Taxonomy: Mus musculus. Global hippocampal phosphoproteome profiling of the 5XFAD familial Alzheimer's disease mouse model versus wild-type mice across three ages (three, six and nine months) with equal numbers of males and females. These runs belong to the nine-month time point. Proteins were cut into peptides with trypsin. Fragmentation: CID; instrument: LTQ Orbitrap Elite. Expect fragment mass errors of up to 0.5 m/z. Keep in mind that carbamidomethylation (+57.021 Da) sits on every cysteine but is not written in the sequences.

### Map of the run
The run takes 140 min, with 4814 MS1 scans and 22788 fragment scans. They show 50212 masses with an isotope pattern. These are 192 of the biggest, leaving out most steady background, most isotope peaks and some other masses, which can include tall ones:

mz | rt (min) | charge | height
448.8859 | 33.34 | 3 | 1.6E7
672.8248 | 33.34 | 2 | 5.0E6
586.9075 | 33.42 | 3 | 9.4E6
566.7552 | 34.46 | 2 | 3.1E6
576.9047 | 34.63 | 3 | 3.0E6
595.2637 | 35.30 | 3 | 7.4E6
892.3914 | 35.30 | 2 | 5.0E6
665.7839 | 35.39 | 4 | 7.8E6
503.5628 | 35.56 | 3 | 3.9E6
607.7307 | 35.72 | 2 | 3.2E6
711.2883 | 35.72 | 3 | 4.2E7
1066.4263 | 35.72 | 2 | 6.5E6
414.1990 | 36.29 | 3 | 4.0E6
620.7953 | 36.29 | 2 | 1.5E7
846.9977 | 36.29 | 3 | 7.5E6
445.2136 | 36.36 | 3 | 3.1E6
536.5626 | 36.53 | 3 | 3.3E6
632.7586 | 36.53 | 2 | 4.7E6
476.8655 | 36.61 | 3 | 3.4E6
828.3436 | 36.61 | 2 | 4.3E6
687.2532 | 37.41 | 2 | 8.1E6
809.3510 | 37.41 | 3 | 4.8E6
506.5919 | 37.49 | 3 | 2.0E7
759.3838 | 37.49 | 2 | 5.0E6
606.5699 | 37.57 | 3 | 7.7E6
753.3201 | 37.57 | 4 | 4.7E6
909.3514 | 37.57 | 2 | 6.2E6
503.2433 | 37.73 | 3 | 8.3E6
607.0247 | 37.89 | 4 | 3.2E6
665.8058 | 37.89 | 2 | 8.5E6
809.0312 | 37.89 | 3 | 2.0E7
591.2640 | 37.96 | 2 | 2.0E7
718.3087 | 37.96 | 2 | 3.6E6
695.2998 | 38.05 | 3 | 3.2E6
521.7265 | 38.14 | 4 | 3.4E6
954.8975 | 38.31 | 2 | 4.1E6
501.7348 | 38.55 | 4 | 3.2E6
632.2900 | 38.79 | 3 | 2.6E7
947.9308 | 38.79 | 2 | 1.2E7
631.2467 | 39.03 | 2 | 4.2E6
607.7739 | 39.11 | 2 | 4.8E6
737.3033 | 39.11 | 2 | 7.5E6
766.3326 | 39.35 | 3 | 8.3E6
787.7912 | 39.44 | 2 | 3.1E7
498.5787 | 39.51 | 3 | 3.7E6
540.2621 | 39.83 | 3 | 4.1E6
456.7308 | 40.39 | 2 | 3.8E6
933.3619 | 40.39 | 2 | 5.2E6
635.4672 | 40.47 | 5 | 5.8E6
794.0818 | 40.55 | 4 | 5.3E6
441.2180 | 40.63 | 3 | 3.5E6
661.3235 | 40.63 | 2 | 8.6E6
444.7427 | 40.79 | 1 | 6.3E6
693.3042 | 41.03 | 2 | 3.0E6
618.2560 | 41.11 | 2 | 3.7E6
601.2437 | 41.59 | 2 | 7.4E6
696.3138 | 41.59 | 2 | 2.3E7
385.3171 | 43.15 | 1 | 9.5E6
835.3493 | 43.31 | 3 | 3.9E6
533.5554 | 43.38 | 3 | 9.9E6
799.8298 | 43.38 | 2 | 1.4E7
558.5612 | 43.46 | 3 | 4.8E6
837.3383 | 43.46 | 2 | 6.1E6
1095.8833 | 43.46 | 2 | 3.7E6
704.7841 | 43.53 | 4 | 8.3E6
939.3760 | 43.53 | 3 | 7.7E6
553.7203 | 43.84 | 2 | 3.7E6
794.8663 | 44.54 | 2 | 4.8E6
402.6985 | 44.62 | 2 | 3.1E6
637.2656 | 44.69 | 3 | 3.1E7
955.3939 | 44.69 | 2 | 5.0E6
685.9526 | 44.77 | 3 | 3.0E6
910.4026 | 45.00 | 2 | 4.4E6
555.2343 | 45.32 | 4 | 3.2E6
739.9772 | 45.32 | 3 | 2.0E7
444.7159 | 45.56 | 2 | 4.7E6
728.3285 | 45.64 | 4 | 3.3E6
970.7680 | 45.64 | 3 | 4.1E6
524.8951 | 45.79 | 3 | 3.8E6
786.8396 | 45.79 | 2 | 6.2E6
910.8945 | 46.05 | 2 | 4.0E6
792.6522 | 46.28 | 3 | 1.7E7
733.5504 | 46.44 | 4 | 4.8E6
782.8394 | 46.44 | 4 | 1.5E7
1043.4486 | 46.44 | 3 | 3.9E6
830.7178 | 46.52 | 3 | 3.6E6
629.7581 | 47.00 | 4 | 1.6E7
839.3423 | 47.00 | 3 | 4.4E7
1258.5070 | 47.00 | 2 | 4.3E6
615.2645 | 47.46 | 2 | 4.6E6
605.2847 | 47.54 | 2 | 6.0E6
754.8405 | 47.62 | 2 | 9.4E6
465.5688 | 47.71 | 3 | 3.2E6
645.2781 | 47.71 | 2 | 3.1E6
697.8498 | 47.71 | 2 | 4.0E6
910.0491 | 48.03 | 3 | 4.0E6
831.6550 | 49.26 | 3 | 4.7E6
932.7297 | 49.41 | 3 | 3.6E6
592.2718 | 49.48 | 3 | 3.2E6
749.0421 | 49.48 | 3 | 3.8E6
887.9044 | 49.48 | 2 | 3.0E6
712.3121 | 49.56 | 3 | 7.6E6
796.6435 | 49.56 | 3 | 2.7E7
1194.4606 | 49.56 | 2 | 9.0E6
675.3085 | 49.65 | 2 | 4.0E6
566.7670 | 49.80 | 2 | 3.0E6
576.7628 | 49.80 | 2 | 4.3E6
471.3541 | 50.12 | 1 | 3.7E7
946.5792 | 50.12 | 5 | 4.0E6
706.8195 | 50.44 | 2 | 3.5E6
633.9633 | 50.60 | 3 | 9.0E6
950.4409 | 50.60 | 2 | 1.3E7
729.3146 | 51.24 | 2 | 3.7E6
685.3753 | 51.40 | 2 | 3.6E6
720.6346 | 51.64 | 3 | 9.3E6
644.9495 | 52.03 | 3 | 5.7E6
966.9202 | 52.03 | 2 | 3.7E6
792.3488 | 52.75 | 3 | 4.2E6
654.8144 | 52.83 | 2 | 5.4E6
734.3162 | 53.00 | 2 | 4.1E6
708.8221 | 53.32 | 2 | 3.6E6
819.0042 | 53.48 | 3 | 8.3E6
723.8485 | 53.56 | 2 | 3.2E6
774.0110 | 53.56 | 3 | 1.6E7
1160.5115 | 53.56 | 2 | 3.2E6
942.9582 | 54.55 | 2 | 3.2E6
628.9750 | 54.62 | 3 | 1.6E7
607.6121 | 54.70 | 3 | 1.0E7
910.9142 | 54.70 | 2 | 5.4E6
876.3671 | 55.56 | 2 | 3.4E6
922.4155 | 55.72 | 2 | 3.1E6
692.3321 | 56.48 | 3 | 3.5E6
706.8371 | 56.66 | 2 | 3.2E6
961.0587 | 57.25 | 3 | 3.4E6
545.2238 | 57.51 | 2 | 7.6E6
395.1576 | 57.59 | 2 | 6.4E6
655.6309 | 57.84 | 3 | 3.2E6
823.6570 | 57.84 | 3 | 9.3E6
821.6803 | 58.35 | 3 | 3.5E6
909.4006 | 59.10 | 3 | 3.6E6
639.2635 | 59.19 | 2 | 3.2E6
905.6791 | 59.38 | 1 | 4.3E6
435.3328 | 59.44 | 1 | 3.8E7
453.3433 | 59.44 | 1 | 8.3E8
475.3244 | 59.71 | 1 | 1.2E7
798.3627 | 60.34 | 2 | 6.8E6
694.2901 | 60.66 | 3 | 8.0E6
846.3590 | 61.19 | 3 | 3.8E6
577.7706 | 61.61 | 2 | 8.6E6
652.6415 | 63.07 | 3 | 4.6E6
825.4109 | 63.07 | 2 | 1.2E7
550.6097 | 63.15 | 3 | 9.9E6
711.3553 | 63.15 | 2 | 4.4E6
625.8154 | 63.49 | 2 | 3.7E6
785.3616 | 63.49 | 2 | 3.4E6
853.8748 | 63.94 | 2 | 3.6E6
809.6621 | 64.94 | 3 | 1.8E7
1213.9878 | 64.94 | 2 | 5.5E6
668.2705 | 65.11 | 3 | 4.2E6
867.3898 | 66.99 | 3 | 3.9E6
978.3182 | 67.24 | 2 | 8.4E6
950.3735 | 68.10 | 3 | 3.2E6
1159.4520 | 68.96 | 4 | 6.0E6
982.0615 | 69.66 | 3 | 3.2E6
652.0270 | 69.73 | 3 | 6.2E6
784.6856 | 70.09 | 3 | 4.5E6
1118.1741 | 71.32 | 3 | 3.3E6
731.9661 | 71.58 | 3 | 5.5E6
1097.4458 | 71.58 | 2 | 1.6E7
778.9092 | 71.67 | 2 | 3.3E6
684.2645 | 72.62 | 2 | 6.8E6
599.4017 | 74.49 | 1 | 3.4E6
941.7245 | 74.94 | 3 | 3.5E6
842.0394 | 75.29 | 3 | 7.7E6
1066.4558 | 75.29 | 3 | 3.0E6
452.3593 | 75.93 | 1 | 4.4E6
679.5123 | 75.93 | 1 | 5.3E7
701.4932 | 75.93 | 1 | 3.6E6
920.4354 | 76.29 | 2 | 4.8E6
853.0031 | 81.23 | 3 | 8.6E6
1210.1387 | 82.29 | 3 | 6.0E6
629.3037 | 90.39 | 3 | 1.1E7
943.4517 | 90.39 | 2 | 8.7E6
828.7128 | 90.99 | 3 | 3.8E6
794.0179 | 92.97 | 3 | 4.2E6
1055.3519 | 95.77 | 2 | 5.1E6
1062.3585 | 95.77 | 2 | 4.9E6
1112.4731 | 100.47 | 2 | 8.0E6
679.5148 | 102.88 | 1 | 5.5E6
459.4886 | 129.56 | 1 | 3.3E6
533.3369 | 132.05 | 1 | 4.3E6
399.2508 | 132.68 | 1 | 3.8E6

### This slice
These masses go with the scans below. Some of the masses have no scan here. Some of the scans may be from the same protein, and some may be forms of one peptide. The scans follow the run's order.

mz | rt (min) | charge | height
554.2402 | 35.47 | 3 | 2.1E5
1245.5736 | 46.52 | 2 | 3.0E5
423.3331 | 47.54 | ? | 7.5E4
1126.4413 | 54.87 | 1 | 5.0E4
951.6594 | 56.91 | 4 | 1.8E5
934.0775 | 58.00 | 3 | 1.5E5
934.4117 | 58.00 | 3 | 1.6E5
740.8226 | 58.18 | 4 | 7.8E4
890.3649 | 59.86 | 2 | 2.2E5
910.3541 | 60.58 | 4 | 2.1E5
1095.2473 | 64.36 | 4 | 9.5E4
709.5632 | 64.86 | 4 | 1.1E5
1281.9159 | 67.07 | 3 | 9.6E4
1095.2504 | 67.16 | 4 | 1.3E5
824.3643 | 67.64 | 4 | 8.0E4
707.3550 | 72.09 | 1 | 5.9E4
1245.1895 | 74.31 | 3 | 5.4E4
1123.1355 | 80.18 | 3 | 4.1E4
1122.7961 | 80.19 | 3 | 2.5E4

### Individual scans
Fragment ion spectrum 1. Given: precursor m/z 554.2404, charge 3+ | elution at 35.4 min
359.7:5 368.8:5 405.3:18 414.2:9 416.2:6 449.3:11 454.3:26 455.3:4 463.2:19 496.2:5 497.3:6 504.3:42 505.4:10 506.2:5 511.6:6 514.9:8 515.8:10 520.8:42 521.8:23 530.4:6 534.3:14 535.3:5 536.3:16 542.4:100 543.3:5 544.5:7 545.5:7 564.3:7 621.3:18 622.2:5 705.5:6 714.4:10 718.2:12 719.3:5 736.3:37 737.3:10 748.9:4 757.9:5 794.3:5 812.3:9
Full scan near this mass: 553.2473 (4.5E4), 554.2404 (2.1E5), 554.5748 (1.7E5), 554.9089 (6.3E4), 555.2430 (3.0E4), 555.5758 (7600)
Putative peptide: KSS[+79.9663]PSTGSLDSGNESK
Probability correct: 0.60
Other candidates: KS[+79.9663]SPSTGSLDSGNESK (0.15); KSSPS[+79.9663]TGSLDSGNESK (0.15)
Too few site-determining ions to place the modification firmly.
From: Arf-GAP with coiled-coil, ANK repeat and PH domain-containing protein 2 (Acap2, Q6ZQK5)
Ion assignments (best match):
414.2: b9-H3PO4++
454.3: b9-H2O++
463.2: b9++ or b4-NH3
497.3: y10++
520.8: b10++
534.3: y5
535.3: y5 isotope
564.3: b11++
621.3: y6
622.2: y6 isotope
714.4: b14++ or y14-H2O++
718.2: y7-H2O or y15-H3PO4++
736.3: y7
737.3: y7 isotope
794.3: b8-H2O
812.3: b8

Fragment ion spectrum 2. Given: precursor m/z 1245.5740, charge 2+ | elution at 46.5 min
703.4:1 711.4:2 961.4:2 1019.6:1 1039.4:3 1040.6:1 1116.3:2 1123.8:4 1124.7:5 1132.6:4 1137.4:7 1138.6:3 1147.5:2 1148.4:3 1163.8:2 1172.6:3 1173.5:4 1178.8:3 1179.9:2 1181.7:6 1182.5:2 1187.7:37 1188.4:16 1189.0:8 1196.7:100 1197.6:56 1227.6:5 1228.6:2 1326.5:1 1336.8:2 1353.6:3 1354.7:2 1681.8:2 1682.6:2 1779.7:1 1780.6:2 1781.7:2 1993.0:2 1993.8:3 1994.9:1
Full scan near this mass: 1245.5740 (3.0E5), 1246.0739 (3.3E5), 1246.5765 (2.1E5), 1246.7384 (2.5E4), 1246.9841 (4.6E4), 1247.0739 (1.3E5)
Putative peptide: GSPIVQEPEEASEPKEESS[+79.9663]PRK
Probability correct: 0.60
Other candidates: GSPIVQEPEEAS[+79.9663]EPKEESSPRK (0.25); GSPIVQEPEEASEPKEES[+79.9663]SPRK (0.15)
Too few site-determining ions to place the modification firmly.
From: Ankyrin-2 (Ank2, Q8C8R3)
Ion assignments (best match):
1039.4: y9-H3PO4
1123.8: b21-H3PO4++
1124.7: y20-H3PO4++
1172.6: b21++
1173.5: y20++
1196.7: precursor-H3PO4++
1326.5: y12-H3PO4
1681.8: y15-H3PO4
1682.6: y14
1993.0: b19-H3PO4

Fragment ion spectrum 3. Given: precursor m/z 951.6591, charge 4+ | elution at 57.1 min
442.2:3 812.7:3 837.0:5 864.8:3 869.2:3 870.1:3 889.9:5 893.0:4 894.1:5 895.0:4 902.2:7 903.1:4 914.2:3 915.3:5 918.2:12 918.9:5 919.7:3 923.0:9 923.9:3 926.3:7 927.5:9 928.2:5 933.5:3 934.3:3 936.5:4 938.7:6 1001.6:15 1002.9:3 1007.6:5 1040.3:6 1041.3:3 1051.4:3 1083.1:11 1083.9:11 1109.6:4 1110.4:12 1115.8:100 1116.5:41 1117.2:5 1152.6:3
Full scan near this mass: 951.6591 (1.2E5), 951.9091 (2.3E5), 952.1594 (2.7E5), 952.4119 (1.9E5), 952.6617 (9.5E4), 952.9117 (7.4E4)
Putative peptide: ETTQPETCDGHGCETVS[+79.9663]PSNSATPVSLGVQSPEHK
Probability correct: 0.35
Other candidates: ETTQPETCDGHGCETVSPSNSATPVSLGVQS[+79.9663]PEHK (0.10)
Too few site-determining ions to place the modification firmly.
From: Ankyrin-2 (Ank2, Q8C8R3), if the peptide is right
Ion assignments (best match):
442.2: b4-H2O
918.2: y18++
927.5: precursor-H3PO4++++
936.5: b17-H3PO4++
1001.6: y19++
1083.1: y31-H3PO4+++ or y30+++
1115.8: y31+++
1117.2: y22-H3PO4++

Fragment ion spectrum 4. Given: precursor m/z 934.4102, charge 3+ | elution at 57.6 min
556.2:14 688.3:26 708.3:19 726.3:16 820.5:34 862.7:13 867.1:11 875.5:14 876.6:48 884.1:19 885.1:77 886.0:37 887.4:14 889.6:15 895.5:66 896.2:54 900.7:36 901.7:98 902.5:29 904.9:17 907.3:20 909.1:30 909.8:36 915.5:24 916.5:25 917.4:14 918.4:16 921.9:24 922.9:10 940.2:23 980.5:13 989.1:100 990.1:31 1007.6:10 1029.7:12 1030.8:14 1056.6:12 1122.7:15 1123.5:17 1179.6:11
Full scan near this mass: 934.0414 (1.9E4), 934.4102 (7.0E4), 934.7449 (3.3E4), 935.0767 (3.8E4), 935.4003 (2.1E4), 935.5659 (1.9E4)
Putative peptide: TPEDIST[+79.9663]PPEGTKPCLQT[+79.9663]PVTSER at M+1
Probability correct: 0.35
Other candidates: TPEDIS[+79.9663]TPPEGTKPCLQT[+79.9663]PVTSER at M+1 (0.20); TPEDIS[+79.9663]TPPEGT[+79.9663]KPCLQTPVTSER at M+1 (0.05); TPEDIST[+79.9663]PPEGT[+79.9663]KPCLQTPVTSER at M+1 (0.05)
Too few site-determining ions to place the modification firmly.
From: Ankyrin-2 (Ank2, Q8C8R3), if the peptide is right
Ion assignments (best match):
688.3: y6
708.3: b13-H2O++
726.3: b7-H3PO4
900.7: y23+++
901.7: precursor-H3PO4+++
940.2: y17-H3PO4++ or y16++
989.1: y17++
1030.8: y18-H3PO4++
1056.6: b19-H3PO4++
1179.6: y20++

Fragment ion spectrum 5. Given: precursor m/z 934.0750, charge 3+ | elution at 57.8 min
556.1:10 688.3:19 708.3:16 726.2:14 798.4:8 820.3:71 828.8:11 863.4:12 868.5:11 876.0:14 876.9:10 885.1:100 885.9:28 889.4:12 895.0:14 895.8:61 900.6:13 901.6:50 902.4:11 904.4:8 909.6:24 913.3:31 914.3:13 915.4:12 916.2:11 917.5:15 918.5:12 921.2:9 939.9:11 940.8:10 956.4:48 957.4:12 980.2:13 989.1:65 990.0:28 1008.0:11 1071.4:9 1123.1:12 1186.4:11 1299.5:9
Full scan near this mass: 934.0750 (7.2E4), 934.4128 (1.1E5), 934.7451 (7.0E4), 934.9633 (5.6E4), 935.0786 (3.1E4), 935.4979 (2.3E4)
Putative peptide: TPEDIS[+79.9663]TPPEGT[+79.9663]KPCLQTPVTSER
Probability correct: 0.20
Other candidates: TPEDIST[+79.9663]PPEGT[+79.9663]KPCLQTPVTSER (0.15); TPEDIS[+79.9663]TPPEGTKPCLQT[+79.9663]PVTSER (0.15); TPEDIST[+79.9663]PPEGTKPCLQT[+79.9663]PVTSER (0.10)
Too few site-determining ions to place the modification firmly.
From: Ankyrin-2 (Ank2, Q8C8R3), if the peptide is right
Ion assignments (best match):
556.1: b5
688.3: y6
708.3: b13-H3PO4++ or y12++
726.2: b7-H3PO4
900.6: y23+++ or y8-NH3
901.6: precursor-H3PO4+++
904.4: b8-NH3
917.5: y8
989.1: y17++
1008.0: b18-H3PO4++
1123.1: y19++
1186.4: b11-H2O

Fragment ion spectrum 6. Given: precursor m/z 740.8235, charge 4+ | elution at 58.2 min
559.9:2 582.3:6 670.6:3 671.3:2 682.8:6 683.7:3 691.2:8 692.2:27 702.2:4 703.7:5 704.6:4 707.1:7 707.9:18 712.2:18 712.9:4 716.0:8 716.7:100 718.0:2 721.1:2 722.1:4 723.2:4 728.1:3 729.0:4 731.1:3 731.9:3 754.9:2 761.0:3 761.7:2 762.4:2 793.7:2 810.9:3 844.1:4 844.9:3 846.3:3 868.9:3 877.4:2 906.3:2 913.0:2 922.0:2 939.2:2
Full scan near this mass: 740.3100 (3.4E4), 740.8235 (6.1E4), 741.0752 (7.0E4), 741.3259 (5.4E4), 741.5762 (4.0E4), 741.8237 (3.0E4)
Putative peptide: KES[+79.9663]LSESRDLDGS[+79.9663]YDQLTGHPPGPSK
Probability correct: 0.25
Other candidates: KESLS[+79.9663]ESRDLDGS[+79.9663]YDQLTGHPPGPSK (0.20); KESLSES[+79.9663]RDLDGS[+79.9663]YDQLTGHPPGPSK (0.20)
Too few site-determining ions to place the modification firmly.
From: Kv channel-interacting protein 2 (Kcnip2, Q3YAB3), if the peptide is right
Ion assignments (best match):
582.3: y6
716.7: precursor-H3PO4++++

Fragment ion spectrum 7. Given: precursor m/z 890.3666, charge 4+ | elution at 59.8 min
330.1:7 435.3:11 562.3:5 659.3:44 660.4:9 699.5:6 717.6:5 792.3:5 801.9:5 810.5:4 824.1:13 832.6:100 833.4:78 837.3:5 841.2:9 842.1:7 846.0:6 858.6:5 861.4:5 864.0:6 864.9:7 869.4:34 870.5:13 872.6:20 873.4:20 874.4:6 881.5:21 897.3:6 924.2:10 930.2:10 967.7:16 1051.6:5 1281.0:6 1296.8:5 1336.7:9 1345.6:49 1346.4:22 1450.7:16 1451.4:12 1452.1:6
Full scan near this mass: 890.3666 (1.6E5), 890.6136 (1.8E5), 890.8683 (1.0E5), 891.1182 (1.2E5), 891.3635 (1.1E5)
Putative peptide: SQSELDDQHDYDSVAS[+79.9663]DEDTDQEPLPSAGATR
Probability correct: 0.30
Other candidates: SQSELDDQHDYDS[+79.9663]VASDEDTDQEPLPSAGATR (0.15); SQSELDDQHDY[+79.9663]DSVASDEDTDQEPLPSAGATR (0.15); SQSELDDQHDYDSVASDEDT[+79.9663]DQEPLPSAGATR (0.10)
Too few site-determining ions to place the modification firmly.
From: ARF GTPase-activating protein GIT1 (Git1, Q68FF6), if the peptide is right
Ion assignments (best match):
435.3: y9++
562.3: y6
659.3: y7
660.4: y7 isotope
810.5: b14++
846.0: b15++
869.4: y9
870.5: y9 isotope
1051.6: b18++
1281.0: b22++
1296.8: b23-H3PO4++
1336.7: b23-H2O++
1345.6: b23++

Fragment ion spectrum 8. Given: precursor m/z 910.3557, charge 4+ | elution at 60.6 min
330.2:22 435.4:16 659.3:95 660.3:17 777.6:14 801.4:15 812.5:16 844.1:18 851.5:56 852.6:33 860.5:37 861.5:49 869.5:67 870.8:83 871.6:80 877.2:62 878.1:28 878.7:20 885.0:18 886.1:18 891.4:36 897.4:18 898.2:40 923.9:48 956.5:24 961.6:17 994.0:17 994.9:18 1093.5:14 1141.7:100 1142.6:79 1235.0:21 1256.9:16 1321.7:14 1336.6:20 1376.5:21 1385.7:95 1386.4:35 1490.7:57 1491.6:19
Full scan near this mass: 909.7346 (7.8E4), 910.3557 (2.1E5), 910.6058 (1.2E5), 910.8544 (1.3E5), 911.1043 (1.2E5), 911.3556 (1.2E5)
Putative peptide: SQSELDDQHDYDS[+79.9663]VAS[+79.9663]DEDTDQEPLPSAGATR
Probability correct: 0.20
Other candidates: SQSELDDQHDYDS[+79.9663]VASDEDT[+79.9663]DQEPLPSAGATR (0.10); SQS[+79.9663]ELDDQHDYDSVAS[+79.9663]DEDTDQEPLPSAGATR (0.10); SQS[+79.9663]ELDDQHDYDSVASDEDT[+79.9663]DQEPLPSAGATR (0.05)
Too few site-determining ions to place the modification firmly.
From: ARF GTPase-activating protein GIT1 (Git1, Q68FF6), if the peptide is right
Ion assignments (best match):
330.2: y3-NH3 or y7++
435.4: y9++
659.3: y7
801.4: b14-H3PO4++
851.5: y16++
869.5: y9
994.0: y26+++
1256.9: b21++
1336.6: b23-H3PO4++
1376.5: b23-H2O++
1385.7: b23++

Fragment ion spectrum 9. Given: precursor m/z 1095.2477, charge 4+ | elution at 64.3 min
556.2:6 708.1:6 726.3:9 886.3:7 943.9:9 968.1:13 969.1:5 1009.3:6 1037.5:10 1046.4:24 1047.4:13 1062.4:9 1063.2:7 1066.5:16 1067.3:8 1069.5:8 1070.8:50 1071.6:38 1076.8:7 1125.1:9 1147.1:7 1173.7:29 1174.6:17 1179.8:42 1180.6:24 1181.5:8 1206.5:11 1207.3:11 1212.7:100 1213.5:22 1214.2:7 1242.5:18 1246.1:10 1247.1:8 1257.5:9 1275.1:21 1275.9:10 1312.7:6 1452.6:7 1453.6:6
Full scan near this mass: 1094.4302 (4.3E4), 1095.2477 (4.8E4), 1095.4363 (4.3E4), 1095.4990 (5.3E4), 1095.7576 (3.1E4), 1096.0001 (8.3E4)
Putative peptide: TPEDIST[+79.9663]PPEGTKPCLQTPVTSERGS[+79.9663]PIVQEPEEASEPK
Probability correct: 0.20
Other candidates: TPEDIS[+79.9663]TPPEGTKPCLQTPVTSERGS[+79.9663]PIVQEPEEASEPK (0.15); T[+79.9663]PEDISTPPEGTKPCLQTPVTSERGS[+79.9663]PIVQEPEEASEPK (0.10); TPEDIST[+79.9663]PPEGTKPCLQTPVTS[+79.9663]ERGSPIVQEPEEASEPK (0.05)
Too few site-determining ions to place the modification firmly.
From: Ankyrin-2 (Ank2, Q8C8R3), if the peptide is right
Ion assignments (best match):
556.2: b5
726.3: b7-H3PO4
886.3: y8
968.1: b18-H3PO4++
1046.4: b28+++
1066.5: y19-H2O++ or b20-H3PO4++
1070.8: precursor-H3PO4++++
1125.1: y20++
1173.7: y21++
1179.8: y32-H2O+++
1242.5: y11
1246.1: y33+++
1275.1: y34+++
1312.7: y35+++
1452.6: y13
1453.6: y13 isotope

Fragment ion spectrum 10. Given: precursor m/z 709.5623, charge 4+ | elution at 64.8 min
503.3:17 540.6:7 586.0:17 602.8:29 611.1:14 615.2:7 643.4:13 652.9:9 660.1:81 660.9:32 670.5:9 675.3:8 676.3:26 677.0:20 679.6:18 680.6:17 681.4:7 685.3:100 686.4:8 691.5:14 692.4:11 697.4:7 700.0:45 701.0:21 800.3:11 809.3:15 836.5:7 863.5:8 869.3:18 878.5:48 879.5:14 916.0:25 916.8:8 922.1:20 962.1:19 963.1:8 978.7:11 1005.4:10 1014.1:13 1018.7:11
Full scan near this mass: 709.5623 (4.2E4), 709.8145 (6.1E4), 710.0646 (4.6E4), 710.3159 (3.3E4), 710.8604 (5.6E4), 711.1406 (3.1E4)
Putative peptide: TEGDS[+79.9663]PAAALSPQMHQEPVQQDFSGK
Probability correct: 0.60
Other candidates: TEGDSPAAALS[+79.9663]PQMHQEPVQQDFSGK (0.20); T[+79.9663]EGDSPAAALSPQMHQEPVQQDFSGK (0.10)
Too few site-determining ions to place the modification firmly.
From: Ankyrin-2 (Ank2, Q8C8R3)
Ion assignments (best match):
503.3: y9++
615.2: y16+++
681.4: y6
685.3: precursor-H3PO4++++
700.0: y19+++
809.3: b8 or y7
836.5: y24-H3PO4+++
869.3: y24+++ or y15-H2O++
878.5: y15++
916.0: b17++
922.1: y16++
978.7: y17++
1005.4: y9
1014.1: b19++ or y18++

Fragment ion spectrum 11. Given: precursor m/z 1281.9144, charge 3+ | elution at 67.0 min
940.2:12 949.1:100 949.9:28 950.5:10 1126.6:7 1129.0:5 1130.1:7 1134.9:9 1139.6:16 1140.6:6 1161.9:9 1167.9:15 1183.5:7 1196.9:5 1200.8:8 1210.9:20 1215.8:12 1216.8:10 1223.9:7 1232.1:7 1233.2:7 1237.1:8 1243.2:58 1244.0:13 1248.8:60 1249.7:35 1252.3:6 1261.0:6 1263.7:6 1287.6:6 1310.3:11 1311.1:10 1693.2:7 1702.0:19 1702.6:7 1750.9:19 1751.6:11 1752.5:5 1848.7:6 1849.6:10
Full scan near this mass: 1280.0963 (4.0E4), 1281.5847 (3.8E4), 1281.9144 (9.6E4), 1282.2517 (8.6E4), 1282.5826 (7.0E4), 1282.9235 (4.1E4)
Putative peptide: ATAVPDS[+79.9663]LCKTPEDIST[+79.9663]PPEGTKPCLQTPVTSER at M+1
Probability correct: 0.25
Other candidates: ATAVPDSLCKT[+79.9663]PEDIST[+79.9663]PPEGTKPCLQTPVTSER at M+1 (0.25); ATAVPDS[+79.9663]LCKTPEDIS[+79.9663]TPPEGTKPCLQTPVTSER at M+1 (0.10); ATAVPDSLCKT[+79.9663]PEDIS[+79.9663]TPPEGTKPCLQTPVTSER at M+1 (0.10)
Too few site-determining ions to place the modification firmly.
From: Ankyrin-2 (Ank2, Q8C8R3), if the peptide is right
Ion assignments (best match):
940.2: y17-H2O++
949.1: y17++
950.5: y25+++
1139.6: y20++
1167.9: y30+++ or y31-H3PO4+++
1196.9: y21++
1200.8: y31+++
1248.8: precursor-H3PO4+++
1261.0: y23-H3PO4++
1287.6: y11
1310.3: y23++
1693.2: y29-H2O++
1702.0: y30-H3PO4++ or y29++
1750.9: y30++
1848.7: b17-H3PO4

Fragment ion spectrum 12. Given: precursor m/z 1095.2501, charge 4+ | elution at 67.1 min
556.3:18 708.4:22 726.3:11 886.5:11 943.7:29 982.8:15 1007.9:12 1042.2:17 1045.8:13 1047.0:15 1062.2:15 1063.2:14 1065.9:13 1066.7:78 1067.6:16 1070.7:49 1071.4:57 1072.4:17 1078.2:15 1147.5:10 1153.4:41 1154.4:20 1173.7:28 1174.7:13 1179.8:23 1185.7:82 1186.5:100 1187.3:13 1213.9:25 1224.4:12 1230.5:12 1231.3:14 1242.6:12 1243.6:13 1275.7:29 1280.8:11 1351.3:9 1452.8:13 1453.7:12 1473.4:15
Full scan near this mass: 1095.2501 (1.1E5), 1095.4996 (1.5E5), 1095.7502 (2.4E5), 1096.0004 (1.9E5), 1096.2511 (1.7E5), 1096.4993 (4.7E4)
Putative peptide: TPEDIST[+79.9663]PPEGTKPCLQTPVTSERGS[+79.9663]PIVQEPEEASEPK
Probability correct: 0.20
Other candidates: TPEDIS[+79.9663]TPPEGTKPCLQTPVTSERGS[+79.9663]PIVQEPEEASEPK (0.10); T[+79.9663]PEDISTPPEGTKPCLQTPVTSERGS[+79.9663]PIVQEPEEASEPK (0.10); TPEDIST[+79.9663]PPEGTKPCLQTPVTS[+79.9663]ERGSPIVQEPEEASEPK (0.05)
Too few site-determining ions to place the modification firmly.
From: Ankyrin-2 (Ank2, Q8C8R3), if the peptide is right
Ion assignments (best match):
556.3: b5
726.3: b7-H3PO4
886.5: y8
982.8: y26+++
1065.9: b20-H3PO4++ or b19++
1070.7: precursor-H3PO4++++
1078.2: y29+++
1147.5: b10
1153.4: y31+++
1173.7: y21++
1185.7: y32+++
1186.5: b11-H2O
1187.3: b11-H2O isotope
1242.6: y11
1351.3: y36+++ or b24++
1452.8: y13
1453.7: y13 isotope
1473.4: y26++

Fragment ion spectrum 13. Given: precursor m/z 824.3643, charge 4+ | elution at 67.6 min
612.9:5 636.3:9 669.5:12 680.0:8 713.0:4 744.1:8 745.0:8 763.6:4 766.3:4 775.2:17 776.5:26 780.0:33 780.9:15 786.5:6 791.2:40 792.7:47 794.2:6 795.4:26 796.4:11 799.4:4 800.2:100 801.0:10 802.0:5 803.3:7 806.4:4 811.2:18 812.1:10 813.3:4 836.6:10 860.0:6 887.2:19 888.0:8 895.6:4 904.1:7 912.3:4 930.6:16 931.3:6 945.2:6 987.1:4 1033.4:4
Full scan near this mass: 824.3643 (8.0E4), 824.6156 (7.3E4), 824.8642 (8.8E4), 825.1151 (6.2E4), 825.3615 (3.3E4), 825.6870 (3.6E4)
Putative peptide: T[+79.9663]PSELHNDNFSLSTIAEGSHPNDDPSAPHK
Probability correct: 0.55
Other candidates: TPS[+79.9663]ELHNDNFSLSTIAEGSHPNDDPSAPHK (0.20); TPSELHNDNFS[+79.9663]LSTIAEGSHPNDDPSAPHK (0.10)
Too few site-determining ions to place the modification firmly.
From: Isoform 2 of Chondroitin sulfate proteoglycan 5 (Cspg5, Q71M36-2)
Ion assignments (best match):
612.9: b11-H3PO4++
636.3: y6
669.5: b12-H3PO4++
680.0: y13++
713.0: b13-H3PO4++
763.6: b14-H3PO4++
780.0: y15++
800.2: precursor-H3PO4++++
836.6: y16++
887.2: y17++ or b24+++
930.6: y18++
987.1: y19++

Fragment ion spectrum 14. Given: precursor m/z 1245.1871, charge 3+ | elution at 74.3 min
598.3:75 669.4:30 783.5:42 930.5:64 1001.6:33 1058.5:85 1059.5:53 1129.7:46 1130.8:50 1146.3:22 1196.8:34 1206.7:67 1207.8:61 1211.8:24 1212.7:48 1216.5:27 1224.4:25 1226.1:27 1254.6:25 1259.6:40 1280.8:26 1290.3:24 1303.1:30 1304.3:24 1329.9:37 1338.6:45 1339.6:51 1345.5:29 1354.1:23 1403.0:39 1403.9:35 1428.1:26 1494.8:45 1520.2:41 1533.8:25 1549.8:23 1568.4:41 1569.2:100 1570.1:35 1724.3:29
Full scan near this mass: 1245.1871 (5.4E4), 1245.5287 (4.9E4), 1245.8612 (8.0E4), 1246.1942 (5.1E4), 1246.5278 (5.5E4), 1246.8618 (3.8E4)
Putative peptide: GVNFAEEPM[+15.9949]RS[+79.9663]DSEN[+0.9840]GEEEEAAEAGAFNAPVINR
Probability correct: 0.75
Other candidates: GVN[+0.9840]FAEEPM[+15.9949]RS[+79.9663]DSENGEEEEAAEAGAFNAPVINR (0.15)
From: cAMP-dependent protein kinase type II-beta regulatory subunit (Prkar2b, P31324)
Ion assignments (best match):
598.3: y5
669.4: y6
783.5: y7
930.5: y8
1001.6: y9
1058.5: y10
1059.5: y10 isotope
1129.7: y11
1212.7: precursor-H3PO4+++
1216.5: b11-H3PO4
1226.1: y33+++
1303.1: b23++
1338.6: b24++
1403.0: b26++
1549.8: y28-H2O++
1568.4: b30-H3PO4++ or b29++

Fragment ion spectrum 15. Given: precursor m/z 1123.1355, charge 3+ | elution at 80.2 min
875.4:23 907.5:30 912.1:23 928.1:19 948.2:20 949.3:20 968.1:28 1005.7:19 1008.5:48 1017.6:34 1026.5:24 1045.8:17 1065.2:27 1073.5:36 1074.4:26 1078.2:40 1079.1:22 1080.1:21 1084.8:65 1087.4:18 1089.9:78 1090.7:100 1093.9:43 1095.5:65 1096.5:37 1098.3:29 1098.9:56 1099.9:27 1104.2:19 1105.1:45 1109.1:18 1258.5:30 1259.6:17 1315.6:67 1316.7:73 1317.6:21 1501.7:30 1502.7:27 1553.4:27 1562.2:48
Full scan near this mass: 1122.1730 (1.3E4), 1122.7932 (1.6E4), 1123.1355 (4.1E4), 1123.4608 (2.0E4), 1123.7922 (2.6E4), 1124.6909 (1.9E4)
Putative peptide: ESESSDHPPM[+15.9949]VS[+79.9663]EEDISVGYSTFQDCLPK at M+1
Probability correct: 0.35
Other candidates: ESESS[+79.9663]DHPPM[+15.9949]VSEEDISVGYSTFQDCLPK at M+1 (0.15); ES[+79.9663]ESSDHPPM[+15.9949]VSEEDISVGYSTFQDCLPK at M+1 (0.15); ESES[+79.9663]SDHPPM[+15.9949]VSEEDISVGYSTFQDCLPK at M+1 (0.15)
Too few site-determining ions to place the modification firmly.
From: Ankyrin-2 (Ank2, Q8C8R3)
Ion assignments (best match):
907.5: y7
928.1: b17-H3PO4++
1008.5: y8
1017.6: b18-H2O++
1026.5: b18++
1078.2: y18++
1087.4: b20-H3PO4++
1089.9: precursor-H3PO4+++
1095.5: y9
1096.5: y9 isotope
1258.5: y10
1259.6: y10 isotope
1315.6: y11
1501.7: y13
1502.7: y13 isotope
1562.2: b27++

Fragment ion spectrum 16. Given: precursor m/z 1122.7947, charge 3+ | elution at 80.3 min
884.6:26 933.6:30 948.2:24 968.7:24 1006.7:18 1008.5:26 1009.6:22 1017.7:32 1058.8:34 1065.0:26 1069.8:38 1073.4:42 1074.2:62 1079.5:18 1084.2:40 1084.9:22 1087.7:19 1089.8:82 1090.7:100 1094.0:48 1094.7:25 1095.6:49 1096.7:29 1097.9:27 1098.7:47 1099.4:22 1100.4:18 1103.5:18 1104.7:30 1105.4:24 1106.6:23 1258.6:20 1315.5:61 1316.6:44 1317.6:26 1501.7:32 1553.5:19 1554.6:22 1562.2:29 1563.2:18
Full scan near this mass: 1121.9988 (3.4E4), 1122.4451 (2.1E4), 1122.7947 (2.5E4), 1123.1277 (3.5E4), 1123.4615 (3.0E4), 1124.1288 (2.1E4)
Putative peptide: ESESSDHPPM[+15.9949]VS[+79.9663]EEDISVGYSTFQDCLPK
Probability correct: 0.30
Other candidates: ESESS[+79.9663]DHPPM[+15.9949]VSEEDISVGYSTFQDCLPK (0.20); ES[+79.9663]ESSDHPPM[+15.9949]VSEEDISVGYSTFQDCLPK (0.20); ESES[+79.9663]SDHPPM[+15.9949]VSEEDISVGYSTFQDCLPK (0.20)
Too few site-determining ions to place the modification firmly.
From: Ankyrin-2 (Ank2, Q8C8R3)
Ion assignments (best match):
884.6: b16-H3PO4++
933.6: b16++
1008.5: y8
1087.7: b20-H3PO4++
1089.8: precursor-H3PO4+++
1095.6: y9
1096.7: y9 isotope
1258.6: y10
1315.5: y11
1316.6: y11 isotope
1501.7: y13
1562.2: b27++

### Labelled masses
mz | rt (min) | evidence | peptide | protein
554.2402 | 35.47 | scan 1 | KSS[+79.9663]PSTGSLDSGNESK (site uncertain) | Acap2
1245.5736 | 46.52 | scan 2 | GSPIVQEPEEASEPKEESS[+79.9663]PRK (site uncertain) | Ank2
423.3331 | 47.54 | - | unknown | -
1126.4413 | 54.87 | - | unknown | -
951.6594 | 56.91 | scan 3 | ETTQPETCDGHGCETVS[+79.9663]PSNSATPVSLGVQSPEHK (only a guess) | Ank2, if the peptide is right
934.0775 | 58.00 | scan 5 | TPEDIS[+79.9663]TPPEGT[+79.9663]KPCLQTPVTSER (only a guess) | Ank2, if the peptide is right
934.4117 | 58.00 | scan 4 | TPEDIST[+79.9663]PPEGTKPCLQT[+79.9663]PVTSER at M+1 (only a guess) | Ank2, if the peptide is right
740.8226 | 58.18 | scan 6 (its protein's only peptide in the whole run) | KES[+79.9663]LSESRDLDGS[+79.9663]YDQLTGHPPGPSK (only a guess) | Kcnip2, if the peptide is right (rests on one peptide)
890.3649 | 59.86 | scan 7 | SQSELDDQHDYDSVAS[+79.9663]DEDTDQEPLPSAGATR (only a guess) | Git1, if the peptide is right
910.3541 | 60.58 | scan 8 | SQSELDDQHDYDS[+79.9663]VAS[+79.9663]DEDTDQEPLPSAGATR (only a guess) | Git1, if the peptide is right
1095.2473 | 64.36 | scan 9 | TPEDIST[+79.9663]PPEGTKPCLQTPVTSERGS[+79.9663]PIVQEPEEASEPK (only a guess) | Ank2, if the peptide is right
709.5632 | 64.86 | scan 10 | TEGDS[+79.9663]PAAALSPQMHQEPVQQDFSGK (site uncertain) | Ank2
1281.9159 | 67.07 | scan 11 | ATAVPDS[+79.9663]LCKTPEDIST[+79.9663]PPEGTKPCLQTPVTSER at M+1 (only a guess) | Ank2, if the peptide is right
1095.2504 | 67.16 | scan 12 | TPEDIST[+79.9663]PPEGTKPCLQTPVTSERGS[+79.9663]PIVQEPEEASEPK (only a guess) | Ank2, if the peptide is right
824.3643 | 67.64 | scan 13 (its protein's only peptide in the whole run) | T[+79.9663]PSELHNDNFSLSTIAEGSHPNDDPSAPHK (site uncertain) | Cspg5 (rests on one peptide)
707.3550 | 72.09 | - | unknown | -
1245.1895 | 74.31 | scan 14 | GVNFAEEPM[+15.9949]RS[+79.9663]DSEN[+0.9840]GEEEEAAEAGAFNAPVINR (uncertain) | Prkar2b
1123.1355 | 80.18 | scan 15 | ESESSDHPPM[+15.9949]VS[+79.9663]EEDISVGYSTFQDCLPK at M+1 (site uncertain) | Ank2
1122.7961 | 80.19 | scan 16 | ESESSDHPPM[+15.9949]VS[+79.9663]EEDISVGYSTFQDCLPK (site uncertain) | Ank2

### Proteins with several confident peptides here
- Scans 2, 10, 15 and 16: 3 peptides of Ankyrin-2 (Ank2, Q8C8R3). These scans cover residues 3653-3707 and 3763-3784 of its 3898 residues. Scans 3, 4, 5, 9, 11 and 12 may belong here too.